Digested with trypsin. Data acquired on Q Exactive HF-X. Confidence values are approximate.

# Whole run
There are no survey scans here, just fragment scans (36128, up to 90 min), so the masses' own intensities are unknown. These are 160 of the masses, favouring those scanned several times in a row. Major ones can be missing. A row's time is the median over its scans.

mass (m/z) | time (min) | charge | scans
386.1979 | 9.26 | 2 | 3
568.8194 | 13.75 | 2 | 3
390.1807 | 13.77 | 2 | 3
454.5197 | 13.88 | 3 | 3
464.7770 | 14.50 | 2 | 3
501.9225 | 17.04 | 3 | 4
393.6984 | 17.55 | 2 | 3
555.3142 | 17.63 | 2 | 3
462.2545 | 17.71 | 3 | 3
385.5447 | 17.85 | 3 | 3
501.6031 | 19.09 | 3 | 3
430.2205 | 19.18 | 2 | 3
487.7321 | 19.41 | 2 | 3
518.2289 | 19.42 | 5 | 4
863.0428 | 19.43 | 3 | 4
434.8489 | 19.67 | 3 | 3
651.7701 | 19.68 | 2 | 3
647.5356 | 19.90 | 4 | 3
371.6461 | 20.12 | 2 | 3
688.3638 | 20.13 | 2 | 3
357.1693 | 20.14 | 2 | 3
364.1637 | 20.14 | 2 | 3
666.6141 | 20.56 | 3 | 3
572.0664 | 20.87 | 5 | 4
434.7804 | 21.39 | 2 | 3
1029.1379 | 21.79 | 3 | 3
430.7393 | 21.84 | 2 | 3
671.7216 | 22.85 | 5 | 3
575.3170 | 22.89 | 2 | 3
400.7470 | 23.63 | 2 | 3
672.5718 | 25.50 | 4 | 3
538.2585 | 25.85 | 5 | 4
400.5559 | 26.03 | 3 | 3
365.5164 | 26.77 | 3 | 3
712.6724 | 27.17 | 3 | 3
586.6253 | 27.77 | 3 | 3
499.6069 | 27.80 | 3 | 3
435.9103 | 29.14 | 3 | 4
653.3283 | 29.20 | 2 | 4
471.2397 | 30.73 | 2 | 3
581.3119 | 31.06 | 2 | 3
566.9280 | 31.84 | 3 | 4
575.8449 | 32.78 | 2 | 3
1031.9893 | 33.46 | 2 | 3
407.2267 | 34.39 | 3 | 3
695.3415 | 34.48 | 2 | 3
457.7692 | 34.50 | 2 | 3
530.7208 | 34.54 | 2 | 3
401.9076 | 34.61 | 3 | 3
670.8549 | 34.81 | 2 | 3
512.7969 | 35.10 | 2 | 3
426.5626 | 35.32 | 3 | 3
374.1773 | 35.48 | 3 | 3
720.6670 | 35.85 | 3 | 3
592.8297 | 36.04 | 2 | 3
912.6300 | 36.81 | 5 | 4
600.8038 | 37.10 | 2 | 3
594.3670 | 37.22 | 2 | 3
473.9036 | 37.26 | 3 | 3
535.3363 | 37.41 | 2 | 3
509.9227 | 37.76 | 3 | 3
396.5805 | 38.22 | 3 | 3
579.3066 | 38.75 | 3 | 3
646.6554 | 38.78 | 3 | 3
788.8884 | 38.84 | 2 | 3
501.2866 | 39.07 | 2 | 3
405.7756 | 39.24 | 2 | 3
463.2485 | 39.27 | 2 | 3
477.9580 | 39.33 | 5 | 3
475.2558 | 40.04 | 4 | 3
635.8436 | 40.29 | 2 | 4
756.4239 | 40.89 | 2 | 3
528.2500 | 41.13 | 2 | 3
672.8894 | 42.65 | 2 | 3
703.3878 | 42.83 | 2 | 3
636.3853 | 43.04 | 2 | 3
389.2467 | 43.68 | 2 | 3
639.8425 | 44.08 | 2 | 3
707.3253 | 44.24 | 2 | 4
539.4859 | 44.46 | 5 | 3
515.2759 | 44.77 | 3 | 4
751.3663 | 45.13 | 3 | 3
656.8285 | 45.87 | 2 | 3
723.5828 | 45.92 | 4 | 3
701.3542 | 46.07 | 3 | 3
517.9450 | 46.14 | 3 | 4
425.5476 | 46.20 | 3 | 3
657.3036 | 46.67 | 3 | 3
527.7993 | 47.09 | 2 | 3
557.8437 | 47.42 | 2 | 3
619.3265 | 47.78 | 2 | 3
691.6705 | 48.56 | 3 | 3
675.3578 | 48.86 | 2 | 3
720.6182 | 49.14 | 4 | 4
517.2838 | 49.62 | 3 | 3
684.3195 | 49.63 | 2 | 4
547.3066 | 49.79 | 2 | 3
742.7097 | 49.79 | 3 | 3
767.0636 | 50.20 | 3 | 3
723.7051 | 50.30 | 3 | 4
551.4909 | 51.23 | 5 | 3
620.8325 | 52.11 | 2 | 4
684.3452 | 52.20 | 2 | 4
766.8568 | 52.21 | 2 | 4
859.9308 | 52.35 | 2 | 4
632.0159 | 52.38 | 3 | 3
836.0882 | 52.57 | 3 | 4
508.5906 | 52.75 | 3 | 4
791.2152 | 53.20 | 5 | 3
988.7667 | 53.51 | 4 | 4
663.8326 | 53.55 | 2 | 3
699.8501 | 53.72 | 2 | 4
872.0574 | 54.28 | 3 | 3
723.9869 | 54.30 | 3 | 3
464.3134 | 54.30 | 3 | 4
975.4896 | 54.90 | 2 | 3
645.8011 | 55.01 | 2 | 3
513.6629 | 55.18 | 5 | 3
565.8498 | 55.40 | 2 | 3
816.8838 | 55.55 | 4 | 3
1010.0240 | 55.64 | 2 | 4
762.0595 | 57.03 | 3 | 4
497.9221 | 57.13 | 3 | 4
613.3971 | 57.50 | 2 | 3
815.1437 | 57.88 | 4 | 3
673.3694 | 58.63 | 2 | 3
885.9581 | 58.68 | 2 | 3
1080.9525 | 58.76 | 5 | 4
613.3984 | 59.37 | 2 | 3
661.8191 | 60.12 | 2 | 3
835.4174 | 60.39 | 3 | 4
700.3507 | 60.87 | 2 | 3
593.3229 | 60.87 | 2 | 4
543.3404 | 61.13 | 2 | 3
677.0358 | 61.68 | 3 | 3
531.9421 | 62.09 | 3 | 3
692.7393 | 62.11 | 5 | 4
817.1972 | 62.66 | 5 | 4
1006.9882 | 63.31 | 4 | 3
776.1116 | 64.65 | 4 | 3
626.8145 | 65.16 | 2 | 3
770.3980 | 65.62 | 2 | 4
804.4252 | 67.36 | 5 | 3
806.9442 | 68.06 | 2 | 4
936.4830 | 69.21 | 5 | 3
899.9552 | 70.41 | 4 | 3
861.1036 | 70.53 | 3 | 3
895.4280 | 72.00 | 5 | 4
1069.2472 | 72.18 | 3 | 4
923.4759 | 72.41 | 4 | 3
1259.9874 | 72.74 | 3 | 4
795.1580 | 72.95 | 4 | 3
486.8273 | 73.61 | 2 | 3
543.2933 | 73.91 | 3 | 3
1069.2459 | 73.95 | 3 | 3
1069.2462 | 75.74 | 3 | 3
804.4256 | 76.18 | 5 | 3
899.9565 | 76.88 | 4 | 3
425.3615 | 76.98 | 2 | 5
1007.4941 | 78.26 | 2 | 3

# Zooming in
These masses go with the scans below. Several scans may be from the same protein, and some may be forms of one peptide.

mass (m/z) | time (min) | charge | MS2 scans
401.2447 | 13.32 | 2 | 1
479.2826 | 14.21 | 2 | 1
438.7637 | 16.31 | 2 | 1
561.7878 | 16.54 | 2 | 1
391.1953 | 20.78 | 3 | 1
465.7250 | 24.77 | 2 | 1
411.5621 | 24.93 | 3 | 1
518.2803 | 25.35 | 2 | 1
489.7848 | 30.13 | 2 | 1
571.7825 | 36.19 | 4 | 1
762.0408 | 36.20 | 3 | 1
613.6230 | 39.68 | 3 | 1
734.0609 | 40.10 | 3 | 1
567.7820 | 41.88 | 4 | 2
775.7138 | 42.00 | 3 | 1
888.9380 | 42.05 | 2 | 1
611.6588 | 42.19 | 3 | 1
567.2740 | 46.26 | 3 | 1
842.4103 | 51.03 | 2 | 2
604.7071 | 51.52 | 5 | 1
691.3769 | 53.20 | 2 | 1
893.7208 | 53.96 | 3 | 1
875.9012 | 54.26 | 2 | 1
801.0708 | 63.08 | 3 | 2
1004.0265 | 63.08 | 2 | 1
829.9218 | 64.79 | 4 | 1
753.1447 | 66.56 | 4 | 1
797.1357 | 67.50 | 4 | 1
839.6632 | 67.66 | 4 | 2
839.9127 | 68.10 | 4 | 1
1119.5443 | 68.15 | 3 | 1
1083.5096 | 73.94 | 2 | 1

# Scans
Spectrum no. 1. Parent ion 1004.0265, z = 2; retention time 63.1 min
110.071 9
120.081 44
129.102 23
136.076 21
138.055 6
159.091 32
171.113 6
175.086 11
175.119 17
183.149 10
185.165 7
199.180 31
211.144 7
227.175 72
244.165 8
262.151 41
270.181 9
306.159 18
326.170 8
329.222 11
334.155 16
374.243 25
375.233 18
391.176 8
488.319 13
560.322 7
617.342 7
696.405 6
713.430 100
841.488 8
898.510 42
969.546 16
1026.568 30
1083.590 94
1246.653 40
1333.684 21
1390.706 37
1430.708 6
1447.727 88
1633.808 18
Peptide candidates:
1. LLFWGGSYGGAGQPQLISR - 0.99
Marked peaks: [(120.081, "imm(F)"), (136.076, "imm(Y)"), (159.091, "imm(W)"), (175.119, "y1"), (199.180, "a2"), (227.175, "b2"), (262.151, "y2"), (306.159, "FW-CO internal"), (334.155, "FW internal"), (374.243, "b3"), (375.233, "y3"), (391.176, "FWG internal"), (488.319, "y4"), (560.322, "b4"), (617.342, "b5"), (696.405, "y6-NH3"), (713.430, "y6"), (841.488, "y7"), (898.510, "y8"), (969.546, "y9"), (1026.568, "y10"), (1083.590, "y11"), (1246.653, "y12"), (1333.684, "y13"), (1390.706, "y14"), (1430.708, "y15-NH3"), (1447.727, "y15"), (1633.808, "y16")]

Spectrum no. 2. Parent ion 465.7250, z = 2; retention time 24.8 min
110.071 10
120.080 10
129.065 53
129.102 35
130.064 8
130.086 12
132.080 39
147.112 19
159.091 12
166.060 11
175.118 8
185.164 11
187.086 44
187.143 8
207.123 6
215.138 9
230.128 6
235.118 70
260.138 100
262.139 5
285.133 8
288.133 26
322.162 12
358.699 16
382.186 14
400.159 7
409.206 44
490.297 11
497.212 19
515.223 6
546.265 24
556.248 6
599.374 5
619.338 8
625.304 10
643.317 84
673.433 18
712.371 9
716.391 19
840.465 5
Peptide candidates:
1. TWPHFDK - 0.99
Marked peaks: [(110.071, "imm(H)"), (120.080, "imm(F)"), (129.102, "y1-H2O"), (130.086, "y1-NH3"), (147.112, "y1"), (159.091, "imm(W)"), (207.123, "PH-CO internal"), (235.118, "PH internal"), (260.138, "a2"), (262.139, "y2"), (285.133, "HF internal"), (288.133, "b2"), (322.162, "y5^2"), (382.186, "PHF internal"), (400.159, "HFD internal"), (409.206, "y3"), (497.212, "PHFD internal"), (546.265, "y4"), (625.304, "y5-H2O"), (643.317, "y5")]

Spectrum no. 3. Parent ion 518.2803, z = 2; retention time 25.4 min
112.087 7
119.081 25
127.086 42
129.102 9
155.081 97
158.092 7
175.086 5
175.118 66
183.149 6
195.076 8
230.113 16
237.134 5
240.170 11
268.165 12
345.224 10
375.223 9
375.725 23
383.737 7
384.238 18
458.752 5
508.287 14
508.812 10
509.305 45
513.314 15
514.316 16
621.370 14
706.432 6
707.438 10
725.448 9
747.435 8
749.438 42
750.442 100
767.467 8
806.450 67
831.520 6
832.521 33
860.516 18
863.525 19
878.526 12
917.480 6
Peptide candidates:
1. TQGQLYGLR - 0.99
Marked peaks: [(112.087, "imm(R-NH3)"), (158.092, "y1-NH3"), (175.118, "y1"), (230.113, "b2"), (345.224, "y3"), (508.287, "y4"), (621.370, "y5"), (806.450, "y7"), (917.480, "y8-NH3")]

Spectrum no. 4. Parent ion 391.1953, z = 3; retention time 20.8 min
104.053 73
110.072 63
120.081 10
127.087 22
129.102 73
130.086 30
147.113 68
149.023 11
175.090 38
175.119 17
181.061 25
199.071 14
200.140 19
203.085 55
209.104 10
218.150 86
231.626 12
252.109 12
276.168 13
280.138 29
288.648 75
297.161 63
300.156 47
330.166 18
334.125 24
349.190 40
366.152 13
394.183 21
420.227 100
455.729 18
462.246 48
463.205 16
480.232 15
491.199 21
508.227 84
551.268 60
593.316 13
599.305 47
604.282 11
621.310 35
Peptide candidates:
1. AAHNNLMAMAK - 0.99
Marked peaks: [(104.053, "imm(M)"), (110.072, "imm(H)"), (129.102, "y1-H2O"), (130.086, "y1-NH3"), (147.113, "y1"), (175.090, "MA-CO internal"), (200.140, "y2-H2O"), (203.085, "MA internal"), (209.104, "AH internal"), (218.150, "y2"), (252.109, "HN internal"), (280.138, "b3"), (334.125, "MAM internal"), (349.190, "y3"), (366.152, "HNN internal"), (394.183, "b4"), (420.227, "y4"), (480.232, "a5"), (491.199, "b5-NH3"), (508.227, "b5"), (551.268, "y5"), (593.316, "a6"), (604.282, "b6-NH3"), (621.310, "b6")]

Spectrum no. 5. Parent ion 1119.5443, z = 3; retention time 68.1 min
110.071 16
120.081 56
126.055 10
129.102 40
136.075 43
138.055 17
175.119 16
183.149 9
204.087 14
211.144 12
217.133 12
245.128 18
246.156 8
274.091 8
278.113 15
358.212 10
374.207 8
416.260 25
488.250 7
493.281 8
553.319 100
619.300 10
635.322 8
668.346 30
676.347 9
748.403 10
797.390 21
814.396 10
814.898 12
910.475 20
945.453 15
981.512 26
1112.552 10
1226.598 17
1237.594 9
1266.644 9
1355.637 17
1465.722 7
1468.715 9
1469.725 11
Peptide candidates:
1. FPLYNLGFGNNLNYNFLENMALEN(+0.98)HGLAR - 0.99
Marked peaks: [(110.071, "imm(H)"), (120.081, "imm(F)"), (136.075, "imm(Y)"), (175.119, "y1"), (183.149, "PL-CO internal"), (211.144, "PL internal"), (217.133, "a2"), (245.128, "b2"), (246.156, "y2"), (278.113, "YN internal"), (358.212, "b3"), (374.207, "PLY internal"), (416.260, "y4"), (488.250, "PLYN internal"), (553.319, "y5"), (635.322, "b5"), (668.346, "y6"), (748.403, "b6"), (797.390, "y7"), (910.475, "y8"), (981.512, "y9"), (1112.552, "y10"), (1226.598, "y11"), (1237.594, "b11"), (1355.637, "y12"), (1468.715, "y13"), (1469.725, "y13 isotope")]

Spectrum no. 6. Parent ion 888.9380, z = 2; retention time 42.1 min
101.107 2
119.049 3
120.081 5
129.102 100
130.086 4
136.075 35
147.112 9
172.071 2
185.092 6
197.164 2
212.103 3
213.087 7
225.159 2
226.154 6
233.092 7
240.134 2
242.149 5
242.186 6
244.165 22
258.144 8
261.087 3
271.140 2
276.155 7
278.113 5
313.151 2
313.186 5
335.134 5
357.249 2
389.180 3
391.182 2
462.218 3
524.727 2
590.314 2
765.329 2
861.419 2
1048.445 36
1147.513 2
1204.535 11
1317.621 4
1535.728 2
Peptide candidates:
1. LQAFLGVPGEGQGC(+57.02)TSR - 0.90
Marked peaks: [(120.081, "imm(F)"), (242.149, "b2"), (313.186, "b3"), (524.727, "y10^2"), (765.329, "y7"), (1048.445, "y10"), (1147.513, "y11"), (1204.535, "y12"), (1317.621, "y13"), (1535.728, "y15")]

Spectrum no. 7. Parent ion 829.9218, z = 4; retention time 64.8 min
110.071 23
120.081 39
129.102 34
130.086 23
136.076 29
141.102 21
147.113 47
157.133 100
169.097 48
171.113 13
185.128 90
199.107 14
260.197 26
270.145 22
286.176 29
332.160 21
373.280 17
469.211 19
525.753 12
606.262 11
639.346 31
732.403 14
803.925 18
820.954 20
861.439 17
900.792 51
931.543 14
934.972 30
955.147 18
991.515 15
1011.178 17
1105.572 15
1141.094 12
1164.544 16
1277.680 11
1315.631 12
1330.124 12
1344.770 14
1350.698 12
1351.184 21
Peptide candidates:
1. AITPAYPANHADIIFDITDGNLRDSFDIIK - 0.90
Marked peaks: [(110.071, "imm(H)"), (120.081, "imm(F)"), (129.102, "y1-H2O"), (130.086, "y1-NH3"), (136.076, "imm(Y)"), (141.102, "PA-CO internal"), (147.113, "y1"), (157.133, "a2"), (169.097, "PA internal"), (171.113, "TP-CO internal"), (185.128, "b2"), (199.107, "TP internal"), (260.197, "y2"), (270.145, "TPA internal"), (286.176, "b3"), (332.160, "PAY internal"), (373.280, "y3"), (606.262, "PANHAD internal"), (639.346, "y11^2"), (803.925, "y14^2"), (861.439, "y15^2"), (900.792, "y24^3"), (934.972, "y16^2"), (955.147, "y25^3"), (991.515, "y17^2"), (1011.178, "y27^3"), (1105.572, "y19^2"), (1141.094, "y20^2"), (1277.680, "y11")]

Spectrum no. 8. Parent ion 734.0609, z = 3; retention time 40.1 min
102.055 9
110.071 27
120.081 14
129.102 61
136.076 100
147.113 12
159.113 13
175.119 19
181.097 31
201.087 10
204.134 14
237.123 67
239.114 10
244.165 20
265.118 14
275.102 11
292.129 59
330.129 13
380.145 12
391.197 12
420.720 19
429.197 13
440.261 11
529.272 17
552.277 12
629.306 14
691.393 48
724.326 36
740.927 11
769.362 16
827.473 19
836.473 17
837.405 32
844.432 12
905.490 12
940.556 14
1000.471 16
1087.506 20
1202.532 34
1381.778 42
Peptide candidates:
1. YQVAEEVPSGTVIGKLPQER - 0.90
Marked peaks: [(102.055, "imm(E)"), (136.076, "imm(Y)"), (175.119, "y1"), (275.102, "b2-NH3"), (292.129, "b2"), (330.129, "AEE internal"), (391.197, "b3"), (429.197, "VAEE internal"), (529.272, "y4"), (691.393, "y13^2"), (740.927, "y14^2"), (827.473, "y7"), (905.490, "y17^2"), (940.556, "y8"), (1381.778, "y13")]
Apparently also in the isolation window: TYDSYLGDDYVR/2 at m/z 733.83, with b2 265.118, b3 380.145, y4 552.277, y6 724.326, y7 837.405, y8 1000.471, y9 1087.506, y10 1202.532

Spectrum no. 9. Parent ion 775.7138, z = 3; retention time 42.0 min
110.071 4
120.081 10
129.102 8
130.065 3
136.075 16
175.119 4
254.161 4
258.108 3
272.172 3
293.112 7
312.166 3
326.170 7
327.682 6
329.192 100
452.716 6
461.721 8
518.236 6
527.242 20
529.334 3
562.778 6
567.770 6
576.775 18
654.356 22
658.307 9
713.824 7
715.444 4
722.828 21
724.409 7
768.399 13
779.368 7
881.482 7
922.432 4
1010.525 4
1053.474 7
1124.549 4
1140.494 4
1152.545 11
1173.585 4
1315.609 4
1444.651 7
Peptide candidates: unassigned

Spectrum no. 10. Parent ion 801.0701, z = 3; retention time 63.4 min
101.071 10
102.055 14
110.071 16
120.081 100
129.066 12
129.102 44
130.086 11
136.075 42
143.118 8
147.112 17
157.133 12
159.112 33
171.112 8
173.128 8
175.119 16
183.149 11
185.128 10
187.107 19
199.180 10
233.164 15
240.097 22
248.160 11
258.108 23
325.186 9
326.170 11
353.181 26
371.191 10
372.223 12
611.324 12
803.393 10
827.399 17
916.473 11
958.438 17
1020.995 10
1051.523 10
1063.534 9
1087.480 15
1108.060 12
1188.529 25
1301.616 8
Peptide candidates:
1. EQLLQGLGFNLTEMSEGEIHR - 0.90
Marked peaks: [(101.071, "imm(Q)"), (102.055, "a1"), (110.071, "imm(H)"), (120.081, "imm(F)"), (143.118, "GL-CO internal"), (171.112, "GL internal"), (175.119, "y1"), (240.097, "b2-H2O"), (258.108, "b2"), (353.181, "b3-H2O"), (371.191, "b3"), (611.324, "y5"), (827.399, "y7"), (958.438, "y8"), (1063.534, "y19-H2O^2"), (1087.480, "y9"), (1188.529, "y10"), (1301.616, "y11")]

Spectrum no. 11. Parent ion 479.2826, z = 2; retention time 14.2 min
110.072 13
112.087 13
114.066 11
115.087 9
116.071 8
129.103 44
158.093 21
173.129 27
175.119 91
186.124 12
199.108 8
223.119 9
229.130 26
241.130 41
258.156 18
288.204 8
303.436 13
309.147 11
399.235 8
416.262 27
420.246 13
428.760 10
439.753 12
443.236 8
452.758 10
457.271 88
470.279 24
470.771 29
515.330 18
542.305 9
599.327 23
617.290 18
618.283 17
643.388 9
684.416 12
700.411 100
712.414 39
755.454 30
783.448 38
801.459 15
Peptide candidates:
1. TRGQVGLAR - 0.99
Marked peaks: [(112.087, "imm(R-NH3)"), (158.093, "y1-NH3"), (175.119, "y1"), (229.130, "y2-NH3"), (241.130, "b2-NH3"), (258.156, "b2"), (399.235, "y4-NH3"), (416.262, "y4"), (420.246, "y8-NH3^2"), (428.760, "y8^2"), (443.236, "b4"), (470.279, "p-H2O^2"), (470.771, "p-NH3^2"), (515.330, "y5"), (542.305, "b5"), (599.327, "b6"), (643.388, "y6"), (684.416, "a7"), (700.411, "y7"), (712.414, "b7"), (755.454, "a8"), (783.448, "b8")]

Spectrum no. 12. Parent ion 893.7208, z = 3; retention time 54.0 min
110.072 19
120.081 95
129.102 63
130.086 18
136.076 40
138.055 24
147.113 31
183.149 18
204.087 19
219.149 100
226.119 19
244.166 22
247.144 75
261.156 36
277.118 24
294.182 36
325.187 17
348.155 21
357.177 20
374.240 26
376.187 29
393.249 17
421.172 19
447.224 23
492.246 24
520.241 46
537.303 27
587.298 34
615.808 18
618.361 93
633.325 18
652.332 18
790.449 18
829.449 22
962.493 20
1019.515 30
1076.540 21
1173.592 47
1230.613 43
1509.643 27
Peptide candidates:
1. VFEAMNSYDLGC(+119.00)GPGGGDTAPQVFK - 0.85
Marked peaks: [(120.081, "imm(F)"), (129.102, "y1-H2O"), (130.086, "y1-NH3"), (136.076, "imm(Y)"), (147.113, "y1"), (219.149, "a2"), (226.119, "PQ internal"), (247.144, "b2"), (261.156, "y4^2"), (277.118, "FE internal"), (294.182, "y2"), (325.187, "PQV internal"), (348.155, "FEA internal"), (376.187, "b3"), (393.249, "y3"), (447.224, "b4"), (587.298, "y12^2"), (615.808, "y13^2"), (618.361, "y5"), (790.449, "y7"), (962.493, "y9"), (1019.515, "y10"), (1076.540, "y11"), (1173.592, "y12"), (1230.613, "y13"), (1509.643, "y15")]

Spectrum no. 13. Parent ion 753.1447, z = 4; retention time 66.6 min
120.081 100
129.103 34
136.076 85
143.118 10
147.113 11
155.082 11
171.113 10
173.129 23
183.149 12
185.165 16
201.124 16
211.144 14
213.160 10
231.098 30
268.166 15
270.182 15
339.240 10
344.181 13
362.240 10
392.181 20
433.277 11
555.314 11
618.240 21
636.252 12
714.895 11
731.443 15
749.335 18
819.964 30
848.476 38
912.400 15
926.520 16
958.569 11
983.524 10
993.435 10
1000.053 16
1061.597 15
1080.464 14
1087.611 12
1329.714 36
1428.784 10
Peptide candidates:
1. EDYLDIYVFGVGPLVNQENINALASKK - 0.99
Marked peaks: [(120.081, "imm(F)"), (129.103, "y1-H2O"), (136.076, "imm(Y)"), (147.113, "y1"), (155.082, "GP internal"), (183.149, "PL-CO internal"), (185.165, "LV-CO internal"), (211.144, "PL internal"), (213.160, "LV internal"), (268.166, "GPL internal"), (362.240, "y3"), (392.181, "DYL internal"), (433.277, "y4"), (618.240, "b5-H2O"), (636.252, "b5"), (714.895, "y13^2"), (731.443, "y7"), (749.335, "b6"), (819.964, "y15^2"), (848.476, "y16^2"), (912.400, "b7"), (926.520, "y18^2"), (958.569, "y9"), (1000.053, "y19^2"), (1087.611, "y10"), (1329.714, "y12"), (1428.784, "y13")]

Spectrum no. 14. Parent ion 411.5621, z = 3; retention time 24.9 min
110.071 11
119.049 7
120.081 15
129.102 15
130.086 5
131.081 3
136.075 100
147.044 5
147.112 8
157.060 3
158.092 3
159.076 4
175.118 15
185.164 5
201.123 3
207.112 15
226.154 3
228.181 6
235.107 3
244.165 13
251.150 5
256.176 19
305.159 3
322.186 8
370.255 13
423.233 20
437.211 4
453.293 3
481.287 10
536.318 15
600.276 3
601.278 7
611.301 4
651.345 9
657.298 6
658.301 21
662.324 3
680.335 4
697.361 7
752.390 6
Peptide candidates:
1. RVPQTDLTFR - 0.99
Marked peaks: [(158.092, "y1-NH3"), (175.118, "y1"), (228.181, "a2"), (256.176, "b2"), (305.159, "y2-NH3"), (322.186, "y2"), (423.233, "y3"), (453.293, "a4"), (481.287, "b4"), (536.318, "y4"), (651.345, "y5"), (680.335, "b6-NH3"), (697.361, "b6"), (752.390, "y6")]

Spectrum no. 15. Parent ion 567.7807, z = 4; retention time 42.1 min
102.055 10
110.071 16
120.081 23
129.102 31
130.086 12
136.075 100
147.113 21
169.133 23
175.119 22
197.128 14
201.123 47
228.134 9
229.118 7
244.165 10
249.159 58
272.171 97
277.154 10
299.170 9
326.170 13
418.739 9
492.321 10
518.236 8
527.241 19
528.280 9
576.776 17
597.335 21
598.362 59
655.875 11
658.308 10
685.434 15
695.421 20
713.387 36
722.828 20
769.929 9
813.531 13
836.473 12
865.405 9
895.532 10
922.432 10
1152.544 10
Peptide candidates:
1. EGALHREEMVYELNPLDPR - 0.90
Marked peaks: [(102.055, "a1"), (110.071, "imm(H)"), (136.075, "imm(Y)"), (175.119, "y1"), (201.123, "LD-CO internal"), (228.134, "LN internal"), (229.118, "LD internal"), (272.171, "y2"), (299.170, "y5^2"), (326.170, "PLD internal"), (518.236, "b9-H2O^2"), (527.241, "b9^2"), (576.776, "b10^2"), (597.335, "y5"), (658.308, "b11^2"), (722.828, "b12^2"), (922.432, "b8"), (1152.544, "b10")]

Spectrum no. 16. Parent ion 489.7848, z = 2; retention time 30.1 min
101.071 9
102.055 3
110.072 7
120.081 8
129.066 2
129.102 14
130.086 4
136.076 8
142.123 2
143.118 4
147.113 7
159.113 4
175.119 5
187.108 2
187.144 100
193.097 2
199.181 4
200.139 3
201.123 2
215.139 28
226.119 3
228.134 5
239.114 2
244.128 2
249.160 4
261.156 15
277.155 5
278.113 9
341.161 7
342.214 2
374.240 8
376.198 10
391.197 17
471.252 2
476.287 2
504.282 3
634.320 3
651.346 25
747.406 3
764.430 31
Peptide candidates:
1. TLIYNLNK - 0.99
Marked peaks: [(129.102, "y1-H2O"), (130.086, "y1-NH3"), (136.076, "imm(Y)"), (147.113, "y1"), (187.144, "a2"), (200.139, "NL-CO internal"), (215.139, "b2"), (228.134, "NL internal"), (244.128, "y2-NH3"), (249.160, "IY-CO internal"), (261.156, "y2"), (277.155, "IY internal"), (278.113, "YN internal"), (374.240, "y3"), (391.197, "IYN internal"), (471.252, "y4-NH3"), (504.282, "LIYN internal"), (634.320, "y5-NH3"), (651.346, "y5"), (747.406, "y6-NH3"), (764.430, "y6")]

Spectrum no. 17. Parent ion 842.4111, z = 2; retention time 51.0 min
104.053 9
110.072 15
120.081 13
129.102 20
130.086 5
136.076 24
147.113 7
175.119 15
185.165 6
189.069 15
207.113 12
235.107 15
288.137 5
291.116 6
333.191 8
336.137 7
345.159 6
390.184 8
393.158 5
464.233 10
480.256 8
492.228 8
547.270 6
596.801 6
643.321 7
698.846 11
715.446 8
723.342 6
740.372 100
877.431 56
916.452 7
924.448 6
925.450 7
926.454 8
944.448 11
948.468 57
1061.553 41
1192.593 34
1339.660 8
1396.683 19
Peptide candidates:
1. MGVGFMLAHPYGFTR - 0.99
Marked peaks: [(104.053, "imm(M)"), (110.072, "imm(H)"), (120.081, "imm(F)"), (136.076, "imm(Y)"), (175.119, "y1"), (189.069, "b2"), (288.137, "b3"), (336.137, "GFM internal"), (345.159, "b4"), (464.233, "a5"), (480.256, "y4"), (492.228, "b5"), (596.801, "y10^2"), (643.321, "y5"), (698.846, "y12^2"), (723.342, "y6-NH3"), (740.372, "y6"), (877.431, "y7"), (916.452, "a9"), (944.448, "b9"), (948.468, "y8"), (1061.553, "y9"), (1192.593, "y10"), (1339.660, "y11"), (1396.683, "y12")]

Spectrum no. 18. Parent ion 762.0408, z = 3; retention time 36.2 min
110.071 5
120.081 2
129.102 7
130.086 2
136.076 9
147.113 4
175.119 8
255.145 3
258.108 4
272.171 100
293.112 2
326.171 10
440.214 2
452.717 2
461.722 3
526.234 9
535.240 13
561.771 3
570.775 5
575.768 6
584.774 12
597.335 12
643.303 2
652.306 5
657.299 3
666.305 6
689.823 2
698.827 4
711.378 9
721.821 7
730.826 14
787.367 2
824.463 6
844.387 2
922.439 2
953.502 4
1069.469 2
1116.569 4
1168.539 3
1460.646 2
Against scan 15, the neutral mass is about 16.01 Da heavier. Recurring here: that scan's b8, y1, y2 and y5. Moved by the same mass, divided by the ion's charge: that scan's b9^2 to 535.240, b10 to 1168.539, b10^2 to 584.774, b11^2 to 666.305, b12^2 to 730.826.
Peptide candidates:
1. EGALHREEM(+15.99)VYELNPLDPR - 0.99
Marked peaks: [(110.071, "imm(H)"), (136.076, "imm(Y)"), (175.119, "y1"), (255.145, "y2-NH3"), (258.108, "b3"), (272.171, "y2"), (293.112, "YE internal"), (326.171, "PLD internal"), (440.214, "NPLD internal"), (452.717, "b8-H2O^2"), (461.722, "b8^2"), (526.234, "b9-H2O^2"), (535.240, "b9^2"), (575.768, "b10-H2O^2"), (584.774, "b10^2"), (597.335, "y5"), (657.299, "b11-H2O^2"), (666.305, "b11^2"), (711.378, "y6"), (721.821, "b12-H2O^2"), (730.826, "b12^2"), (787.367, "b13^2"), (824.463, "y7"), (844.387, "b14^2"), (922.439, "b8"), (953.502, "y8"), (1069.469, "b9"), (1116.569, "y9"), (1168.539, "b10"), (1460.646, "b12")]

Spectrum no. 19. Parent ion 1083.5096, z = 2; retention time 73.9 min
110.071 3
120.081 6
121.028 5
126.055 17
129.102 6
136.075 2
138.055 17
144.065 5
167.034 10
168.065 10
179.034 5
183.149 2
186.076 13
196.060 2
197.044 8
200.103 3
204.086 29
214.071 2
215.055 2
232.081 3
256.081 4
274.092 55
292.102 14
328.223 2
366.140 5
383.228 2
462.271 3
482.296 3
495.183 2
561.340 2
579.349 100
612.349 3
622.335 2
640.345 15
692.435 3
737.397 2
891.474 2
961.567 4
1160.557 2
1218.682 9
Peptide candidates:
1. WAPT(+947.32)ALPPGPLV - 0.90
Marked peaks: [(138.055, "ox HexNAc fragment"), (144.065, "ox HexNAc fragment"), (168.065, "ox HexNAc-2H2O"), (186.076, "ox HexNAc-H2O"), (204.086, "ox HexNAc"), (274.092, "ox NeuAc-H2O"), (292.102, "ox NeuAc"), (328.223, "y3"), (366.140, "ox HexHexNAc"), (383.228, "PTAL internal"), (462.271, "PPGPL internal"), (482.296, "y5"), (579.349, "y6"), (612.349, "a6"), (622.335, "b6-H2O"), (640.345, "b6"), (692.435, "y7"), (737.397, "b7"), (891.474, "b9"), (961.567, "y10"), (1218.682, "Y0")]

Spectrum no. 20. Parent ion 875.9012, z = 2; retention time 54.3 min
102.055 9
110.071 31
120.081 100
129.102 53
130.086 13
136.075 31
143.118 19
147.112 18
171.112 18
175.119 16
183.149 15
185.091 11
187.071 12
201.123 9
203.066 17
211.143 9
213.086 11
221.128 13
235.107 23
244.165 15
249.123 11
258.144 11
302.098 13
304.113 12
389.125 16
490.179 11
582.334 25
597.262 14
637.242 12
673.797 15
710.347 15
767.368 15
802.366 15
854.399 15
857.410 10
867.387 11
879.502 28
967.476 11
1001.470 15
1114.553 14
Peptide candidates:
1. IFTSDADFSGITN(-17.03)DHK - 0.35
Marked peaks: [(110.071, "imm(H)"), (120.081, "imm(F)"), (129.102, "y1-H2O"), (130.086, "y1-NH3"), (147.112, "y1"), (258.144, "SGI internal"), (302.098, "DAD internal"), (304.113, "TSD internal"), (597.262, "y5"), (710.347, "y6"), (767.368, "y7"), (854.399, "y8"), (867.387, "p-NH3^2"), (1001.470, "y9")]

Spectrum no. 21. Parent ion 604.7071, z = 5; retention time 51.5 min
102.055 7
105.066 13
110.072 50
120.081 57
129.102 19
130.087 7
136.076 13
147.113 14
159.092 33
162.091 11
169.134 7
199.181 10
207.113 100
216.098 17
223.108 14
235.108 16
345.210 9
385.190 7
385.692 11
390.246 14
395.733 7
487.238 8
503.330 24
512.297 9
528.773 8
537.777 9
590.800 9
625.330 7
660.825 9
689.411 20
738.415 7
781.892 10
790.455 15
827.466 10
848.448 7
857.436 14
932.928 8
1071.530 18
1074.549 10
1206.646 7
Peptide candidates:
1. SFSQAQSHIFVEDSHITDSLTWLSRK - 0.90
Marked peaks: [(102.055, "imm(E)"), (110.072, "imm(H)"), (120.081, "imm(F)"), (129.102, "y1-H2O"), (130.087, "y1-NH3"), (147.113, "y1"), (159.092, "imm(W)"), (207.113, "a2"), (216.098, "SQ internal"), (235.108, "b2"), (345.210, "y5^2"), (390.246, "y3"), (395.733, "y6^2"), (503.330, "y4"), (689.411, "y5"), (790.455, "y6"), (857.436, "y22^3"), (1206.646, "y10")]

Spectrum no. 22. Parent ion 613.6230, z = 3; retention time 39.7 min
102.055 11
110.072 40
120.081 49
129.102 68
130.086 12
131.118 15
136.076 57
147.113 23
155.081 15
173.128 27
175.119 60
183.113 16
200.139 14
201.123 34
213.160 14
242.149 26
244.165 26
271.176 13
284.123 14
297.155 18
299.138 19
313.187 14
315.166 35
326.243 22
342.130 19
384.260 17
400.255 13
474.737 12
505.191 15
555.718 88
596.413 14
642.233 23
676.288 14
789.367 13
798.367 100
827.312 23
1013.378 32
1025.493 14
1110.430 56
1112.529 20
Peptide candidates:
1. LQAFLGVPGEGQGC(+119.00)TSR - 0.35
Marked peaks: [(102.055, "imm(E)"), (120.081, "imm(F)"), (175.119, "y1"), (242.149, "b2"), (284.123, "PGE internal"), (313.187, "b3"), (555.718, "y10^2"), (642.233, "y5"), (827.312, "y7"), (1013.378, "y9"), (1110.430, "y10")]

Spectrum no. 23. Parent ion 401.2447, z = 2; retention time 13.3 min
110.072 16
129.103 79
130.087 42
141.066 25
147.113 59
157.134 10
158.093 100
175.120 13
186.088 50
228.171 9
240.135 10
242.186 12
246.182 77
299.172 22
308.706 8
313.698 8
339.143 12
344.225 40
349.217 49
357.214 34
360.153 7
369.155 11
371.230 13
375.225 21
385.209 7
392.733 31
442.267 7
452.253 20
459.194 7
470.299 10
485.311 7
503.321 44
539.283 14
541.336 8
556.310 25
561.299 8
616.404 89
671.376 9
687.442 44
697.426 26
Peptide candidates:
1. NALKEVK - 0.99
Marked peaks: [(129.103, "y1-H2O"), (130.087, "y1-NH3"), (147.113, "y1"), (158.093, "a2"), (186.088, "b2"), (228.171, "y2-H2O"), (242.186, "LK internal"), (246.182, "y2"), (299.172, "b3"), (308.706, "y5^2"), (344.225, "y6^2"), (357.214, "y3-H2O"), (371.230, "LKE internal"), (375.225, "y3"), (392.733, "p-NH3^2"), (442.267, "ALKE internal"), (470.299, "LKEV internal"), (485.311, "y4-H2O"), (503.321, "y4"), (539.283, "b5-NH3"), (556.310, "b5"), (616.404, "y5"), (687.442, "y6")]

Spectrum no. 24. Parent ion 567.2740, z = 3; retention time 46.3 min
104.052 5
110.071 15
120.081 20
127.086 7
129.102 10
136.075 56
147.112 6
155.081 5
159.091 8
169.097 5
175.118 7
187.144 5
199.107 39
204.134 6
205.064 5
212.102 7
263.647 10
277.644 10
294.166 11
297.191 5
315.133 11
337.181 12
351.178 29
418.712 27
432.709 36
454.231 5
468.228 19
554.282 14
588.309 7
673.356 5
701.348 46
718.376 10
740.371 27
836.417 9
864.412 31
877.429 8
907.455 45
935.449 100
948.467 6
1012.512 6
Relative to scan 17, this peptide measures about 15.99 Da heavier. Shared peaks include that scan's y1, y6, y7 and y8. Shifted by that mass: that scan's b2 to 205.064.
Peptide candidates:
1. M(+15.99)GVGFMLAHPYGFTR - 0.65
2. MGVGFM(+15.99)LAHPYGFTR - 0.20
The site of the modification is ambiguous.
Marked peaks (first sequence): [(104.052, "imm(M)"), (110.071, "imm(H)"), (120.081, "imm(F)"), (136.075, "imm(Y)"), (175.118, "y1"), (205.064, "b2"), (740.371, "y6"), (877.429, "y7"), (948.467, "y8")]

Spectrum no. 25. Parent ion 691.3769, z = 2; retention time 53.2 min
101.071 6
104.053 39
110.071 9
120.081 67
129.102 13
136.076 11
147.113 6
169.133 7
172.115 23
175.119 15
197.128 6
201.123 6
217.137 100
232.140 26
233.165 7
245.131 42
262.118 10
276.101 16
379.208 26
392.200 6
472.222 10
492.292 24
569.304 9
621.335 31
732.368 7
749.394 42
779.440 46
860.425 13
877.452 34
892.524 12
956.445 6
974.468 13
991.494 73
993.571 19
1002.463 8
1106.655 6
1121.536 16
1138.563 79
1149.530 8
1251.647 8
Peptide candidates:
1. SGMLTLPLHVGEK - 0.99
Marked peaks: [(104.053, "imm(M)"), (110.071, "imm(H)"), (129.102, "y1-H2O"), (147.113, "y1"), (276.101, "b3"), (472.222, "b5-H2O"), (569.304, "y5"), (779.440, "y7"), (892.524, "y8"), (993.571, "y9"), (1106.655, "y10")]

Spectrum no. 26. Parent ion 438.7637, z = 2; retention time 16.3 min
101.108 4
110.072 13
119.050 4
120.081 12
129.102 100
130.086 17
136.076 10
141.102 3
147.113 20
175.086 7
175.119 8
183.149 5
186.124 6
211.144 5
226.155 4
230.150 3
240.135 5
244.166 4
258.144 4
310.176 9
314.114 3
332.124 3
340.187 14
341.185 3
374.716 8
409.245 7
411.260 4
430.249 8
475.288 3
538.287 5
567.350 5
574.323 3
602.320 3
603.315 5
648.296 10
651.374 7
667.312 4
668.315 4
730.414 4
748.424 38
Peptide candidates:
1. KPLEVYK - 0.99
Marked peaks: [(101.108, "a1"), (129.102, "y1-H2O"), (130.086, "y1-NH3"), (136.076, "imm(Y)"), (147.113, "y1"), (226.155, "b2"), (310.176, "y2"), (340.187, "PLE internal"), (374.716, "y6^2"), (409.245, "y3"), (430.249, "p-NH3^2"), (538.287, "y4"), (567.350, "b5"), (602.320, "PLEVY internal"), (651.374, "y5"), (730.414, "b6"), (748.424, "y6")]

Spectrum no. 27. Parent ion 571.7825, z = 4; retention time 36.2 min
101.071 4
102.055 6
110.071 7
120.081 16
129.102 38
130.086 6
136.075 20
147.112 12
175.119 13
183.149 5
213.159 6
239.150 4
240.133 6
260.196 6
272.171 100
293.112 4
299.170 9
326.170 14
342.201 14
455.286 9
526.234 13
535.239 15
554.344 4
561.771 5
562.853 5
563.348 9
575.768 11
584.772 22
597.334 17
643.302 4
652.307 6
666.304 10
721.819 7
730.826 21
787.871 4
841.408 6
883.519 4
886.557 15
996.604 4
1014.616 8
The same neutral mass as scan 18, in a different charge state and at about the same time. Shared peaks include scan 18's b9^2, b10^2, b11^2, b12^2, y1, y2 and y5.
Peptide candidates:
1. EGALHREEM(+15.99)VYELNPLDPR - 0.90
Marked peaks: [(102.055, "a1"), (110.071, "imm(H)"), (136.075, "imm(Y)"), (175.119, "y1"), (272.171, "y2"), (293.112, "YE internal"), (299.170, "y5^2"), (326.170, "PLD internal"), (526.234, "b9-H2O^2"), (535.239, "b9^2"), (575.768, "b10-H2O^2"), (584.772, "b10^2"), (597.334, "y5"), (666.304, "b11^2"), (721.819, "b12-H2O^2"), (730.826, "b12^2")]

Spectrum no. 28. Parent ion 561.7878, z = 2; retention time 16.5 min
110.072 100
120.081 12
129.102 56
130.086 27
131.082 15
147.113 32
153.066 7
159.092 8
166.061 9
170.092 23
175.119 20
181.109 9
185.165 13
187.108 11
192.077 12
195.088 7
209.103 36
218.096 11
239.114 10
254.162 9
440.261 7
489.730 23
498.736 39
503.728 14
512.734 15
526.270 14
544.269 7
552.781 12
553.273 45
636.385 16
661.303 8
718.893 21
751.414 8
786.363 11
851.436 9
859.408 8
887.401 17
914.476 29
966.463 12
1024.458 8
Peptide candidates:
1. RDFNQLSSR - 0.75
Marked peaks: [(120.081, "imm(F)"), (175.119, "y1"), (552.781, "p-H2O^2"), (553.273, "p-NH3^2"), (661.303, "b5"), (851.436, "y7"), (966.463, "y8")]

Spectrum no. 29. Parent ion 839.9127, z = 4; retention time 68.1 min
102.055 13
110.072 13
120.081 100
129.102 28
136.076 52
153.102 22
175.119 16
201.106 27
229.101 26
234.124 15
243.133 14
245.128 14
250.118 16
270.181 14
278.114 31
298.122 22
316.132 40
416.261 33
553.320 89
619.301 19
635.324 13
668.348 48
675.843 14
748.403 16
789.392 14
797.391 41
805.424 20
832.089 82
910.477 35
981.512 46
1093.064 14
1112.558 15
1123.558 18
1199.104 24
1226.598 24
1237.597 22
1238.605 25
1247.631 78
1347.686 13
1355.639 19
Same neutral mass as scan 5, in a different charge state and at about the same time. Shared peaks include scan 5's y5, y6, y7, y8, y9, y10, y11 and y12.
Peptide candidates:
1. FPLYNLGFGNNLNYNFLENMALEN(+0.98)HGLAR - 0.98
Marked peaks: [(102.055, "imm(E)"), (110.072, "imm(H)"), (120.081, "imm(F)"), (136.076, "imm(Y)"), (175.119, "y1"), (243.133, "LE internal"), (245.128, "b2"), (250.118, "YN-CO internal"), (278.114, "YN internal"), (416.261, "y4"), (553.320, "y5"), (635.324, "b5"), (668.348, "y6"), (748.403, "b6"), (797.391, "y7"), (805.424, "b7"), (910.477, "y8"), (981.512, "y9"), (1112.558, "y10"), (1123.558, "b10"), (1226.598, "y11"), (1237.597, "b11"), (1238.605, "b11 isotope"), (1355.639, "y12")]

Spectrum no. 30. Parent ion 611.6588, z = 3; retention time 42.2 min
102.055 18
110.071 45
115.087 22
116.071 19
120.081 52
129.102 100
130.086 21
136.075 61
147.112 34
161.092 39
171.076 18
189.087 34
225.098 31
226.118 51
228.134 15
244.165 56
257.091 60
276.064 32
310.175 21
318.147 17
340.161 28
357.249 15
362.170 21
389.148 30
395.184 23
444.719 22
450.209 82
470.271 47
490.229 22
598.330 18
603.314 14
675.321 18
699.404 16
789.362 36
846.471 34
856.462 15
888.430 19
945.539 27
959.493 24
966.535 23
Peptide candidates:
1. HSPQPQNVVFDVQIPK - 0.99
Marked peaks: [(110.071, "imm(H)"), (120.081, "imm(F)"), (129.102, "y1-H2O"), (130.086, "y1-NH3"), (147.112, "y1"), (225.098, "b2"), (226.118, "PQ internal"), (228.134, "VQ internal"), (244.165, "y2"), (340.161, "PQN internal"), (357.249, "y3"), (362.170, "VFD internal"), (395.184, "b7^2"), (444.719, "b8^2"), (450.209, "b4"), (490.229, "FDVQ internal"), (675.321, "b6"), (699.404, "y6"), (789.362, "b7"), (846.471, "y7"), (888.430, "b8"), (945.539, "y8")]

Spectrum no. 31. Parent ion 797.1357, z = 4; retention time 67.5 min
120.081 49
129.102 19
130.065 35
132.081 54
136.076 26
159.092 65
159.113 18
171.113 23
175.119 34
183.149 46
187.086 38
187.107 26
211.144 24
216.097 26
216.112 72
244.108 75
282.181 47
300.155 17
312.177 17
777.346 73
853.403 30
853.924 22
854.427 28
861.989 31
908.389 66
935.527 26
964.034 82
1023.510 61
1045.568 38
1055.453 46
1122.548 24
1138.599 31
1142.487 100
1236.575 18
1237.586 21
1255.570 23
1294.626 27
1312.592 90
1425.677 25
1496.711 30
Peptide candidates:
1. GWNTLGAHSGPTWNPIAIGISFMGNYMHR - 0.90
Marked peaks: [(120.081, "imm(F)"), (136.076, "imm(Y)"), (159.092, "imm(W)"), (171.113, "LG internal"), (175.119, "y1"), (183.149, "PI-CO internal"), (211.144, "PI internal"), (216.097, "NT internal"), (216.112, "a2"), (244.108, "b2"), (282.181, "PIA internal"), (312.177, "y2"), (777.346, "y6"), (853.924, "y15^2"), (854.427, "y15^2 isotope"), (908.389, "y7"), (1055.453, "y8"), (1122.548, "y20-H2O^2"), (1142.487, "y9"), (1255.570, "y10"), (1312.592, "y11"), (1425.677, "y12"), (1496.711, "y13")]

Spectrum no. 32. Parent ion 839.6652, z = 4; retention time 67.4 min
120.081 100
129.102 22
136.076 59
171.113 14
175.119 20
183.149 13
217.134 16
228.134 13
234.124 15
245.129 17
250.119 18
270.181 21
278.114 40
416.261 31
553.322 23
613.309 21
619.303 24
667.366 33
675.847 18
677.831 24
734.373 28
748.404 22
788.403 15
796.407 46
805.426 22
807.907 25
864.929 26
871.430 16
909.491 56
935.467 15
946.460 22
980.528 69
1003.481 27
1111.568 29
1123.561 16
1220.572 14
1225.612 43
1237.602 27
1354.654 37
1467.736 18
Against scan 5, this peptide measures about 0.98 Da lighter. Recurring here: that scan's b2, b6, b11, y1, y4 and y5. Moved by the same mass: that scan's y6 to 667.366, y7 to 796.407, y8 to 909.491, y9 to 980.528, y10 to 1111.568.
Peptide candidates:
1. FPLYNLGFGNNLNYNFLENMALENHGLAR - 0.95
Marked peaks: [(120.081, "imm(F)"), (136.076, "imm(Y)"), (171.113, "LG internal"), (175.119, "y1"), (217.134, "a2"), (228.134, "NL internal"), (245.129, "b2"), (250.119, "YN-CO internal"), (278.114, "YN internal"), (416.261, "y4"), (553.322, "y5"), (613.309, "y11^2"), (667.366, "y6"), (677.831, "y12^2"), (734.373, "y13^2"), (748.404, "b6"), (788.403, "b7-NH3"), (796.407, "y7"), (805.426, "b7"), (807.907, "y14^2"), (864.929, "y15^2"), (909.491, "y8"), (935.467, "b8-NH3"), (946.460, "y16^2"), (980.528, "y9"), (1003.481, "y17^2"), (1111.568, "y10"), (1123.561, "b10"), (1220.572, "b11-NH3"), (1225.612, "y11"), (1237.602, "b11"), (1354.654, "y12"), (1467.736, "y13")]

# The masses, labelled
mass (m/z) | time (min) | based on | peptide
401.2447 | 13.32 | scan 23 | NALKEVK
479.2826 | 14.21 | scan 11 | TRGQVGLAR
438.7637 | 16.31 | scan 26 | KPLEVYK
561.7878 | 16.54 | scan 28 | RDFNQLSSR (uncertain)
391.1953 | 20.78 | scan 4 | AAHNNLMAMAK
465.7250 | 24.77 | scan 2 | TWPHFDK
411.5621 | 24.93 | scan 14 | RVPQTDLTFR
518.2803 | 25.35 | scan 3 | TQGQLYGLR
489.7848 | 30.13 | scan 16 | TLIYNLNK
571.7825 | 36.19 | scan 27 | EGALHREEM(+15.99)VYELNPLDPR
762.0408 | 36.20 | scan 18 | EGALHREEM(+15.99)VYELNPLDPR
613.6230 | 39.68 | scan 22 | LQAFLGVPGEGQGC(+119.00)TSR (only a guess)
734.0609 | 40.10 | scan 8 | YQVAEEVPSGTVIGKLPQER
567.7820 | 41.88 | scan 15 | EGALHREEMVYELNPLDPR
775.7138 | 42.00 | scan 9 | unassigned
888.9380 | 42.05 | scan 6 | LQAFLGVPGEGQGC(+57.02)TSR
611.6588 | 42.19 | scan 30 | HSPQPQNVVFDVQIPK
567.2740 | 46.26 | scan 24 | M(+15.99)GVGFMLAHPYGFTR (site uncertain)
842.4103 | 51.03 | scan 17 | MGVGFMLAHPYGFTR
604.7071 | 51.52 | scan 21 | SFSQAQSHIFVEDSHITDSLTWLSRK
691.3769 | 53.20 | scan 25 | SGMLTLPLHVGEK
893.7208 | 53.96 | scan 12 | VFEAMNSYDLGC(+119.00)GPGGGDTAPQVFK
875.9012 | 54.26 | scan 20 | IFTSDADFSGITN(-17.03)DHK (only a guess)
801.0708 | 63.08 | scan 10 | EQLLQGLGFNLTEMSEGEIHR
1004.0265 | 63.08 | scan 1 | LLFWGGSYGGAGQPQLISR
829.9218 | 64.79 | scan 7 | AITPAYPANHADIIFDITDGNLRDSFDIIK
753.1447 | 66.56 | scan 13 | EDYLDIYVFGVGPLVNQENINALASKK
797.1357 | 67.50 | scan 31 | GWNTLGAHSGPTWNPIAIGISFMGNYMHR
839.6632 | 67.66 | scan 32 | FPLYNLGFGNNLNYNFLENMALENHGLAR
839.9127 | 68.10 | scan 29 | FPLYNLGFGNNLNYNFLENMALEN(+0.98)HGLAR
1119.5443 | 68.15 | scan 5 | FPLYNLGFGNNLNYNFLENMALEN(+0.98)HGLAR
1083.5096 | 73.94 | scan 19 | WAPT(+947.32)ALPPGPLV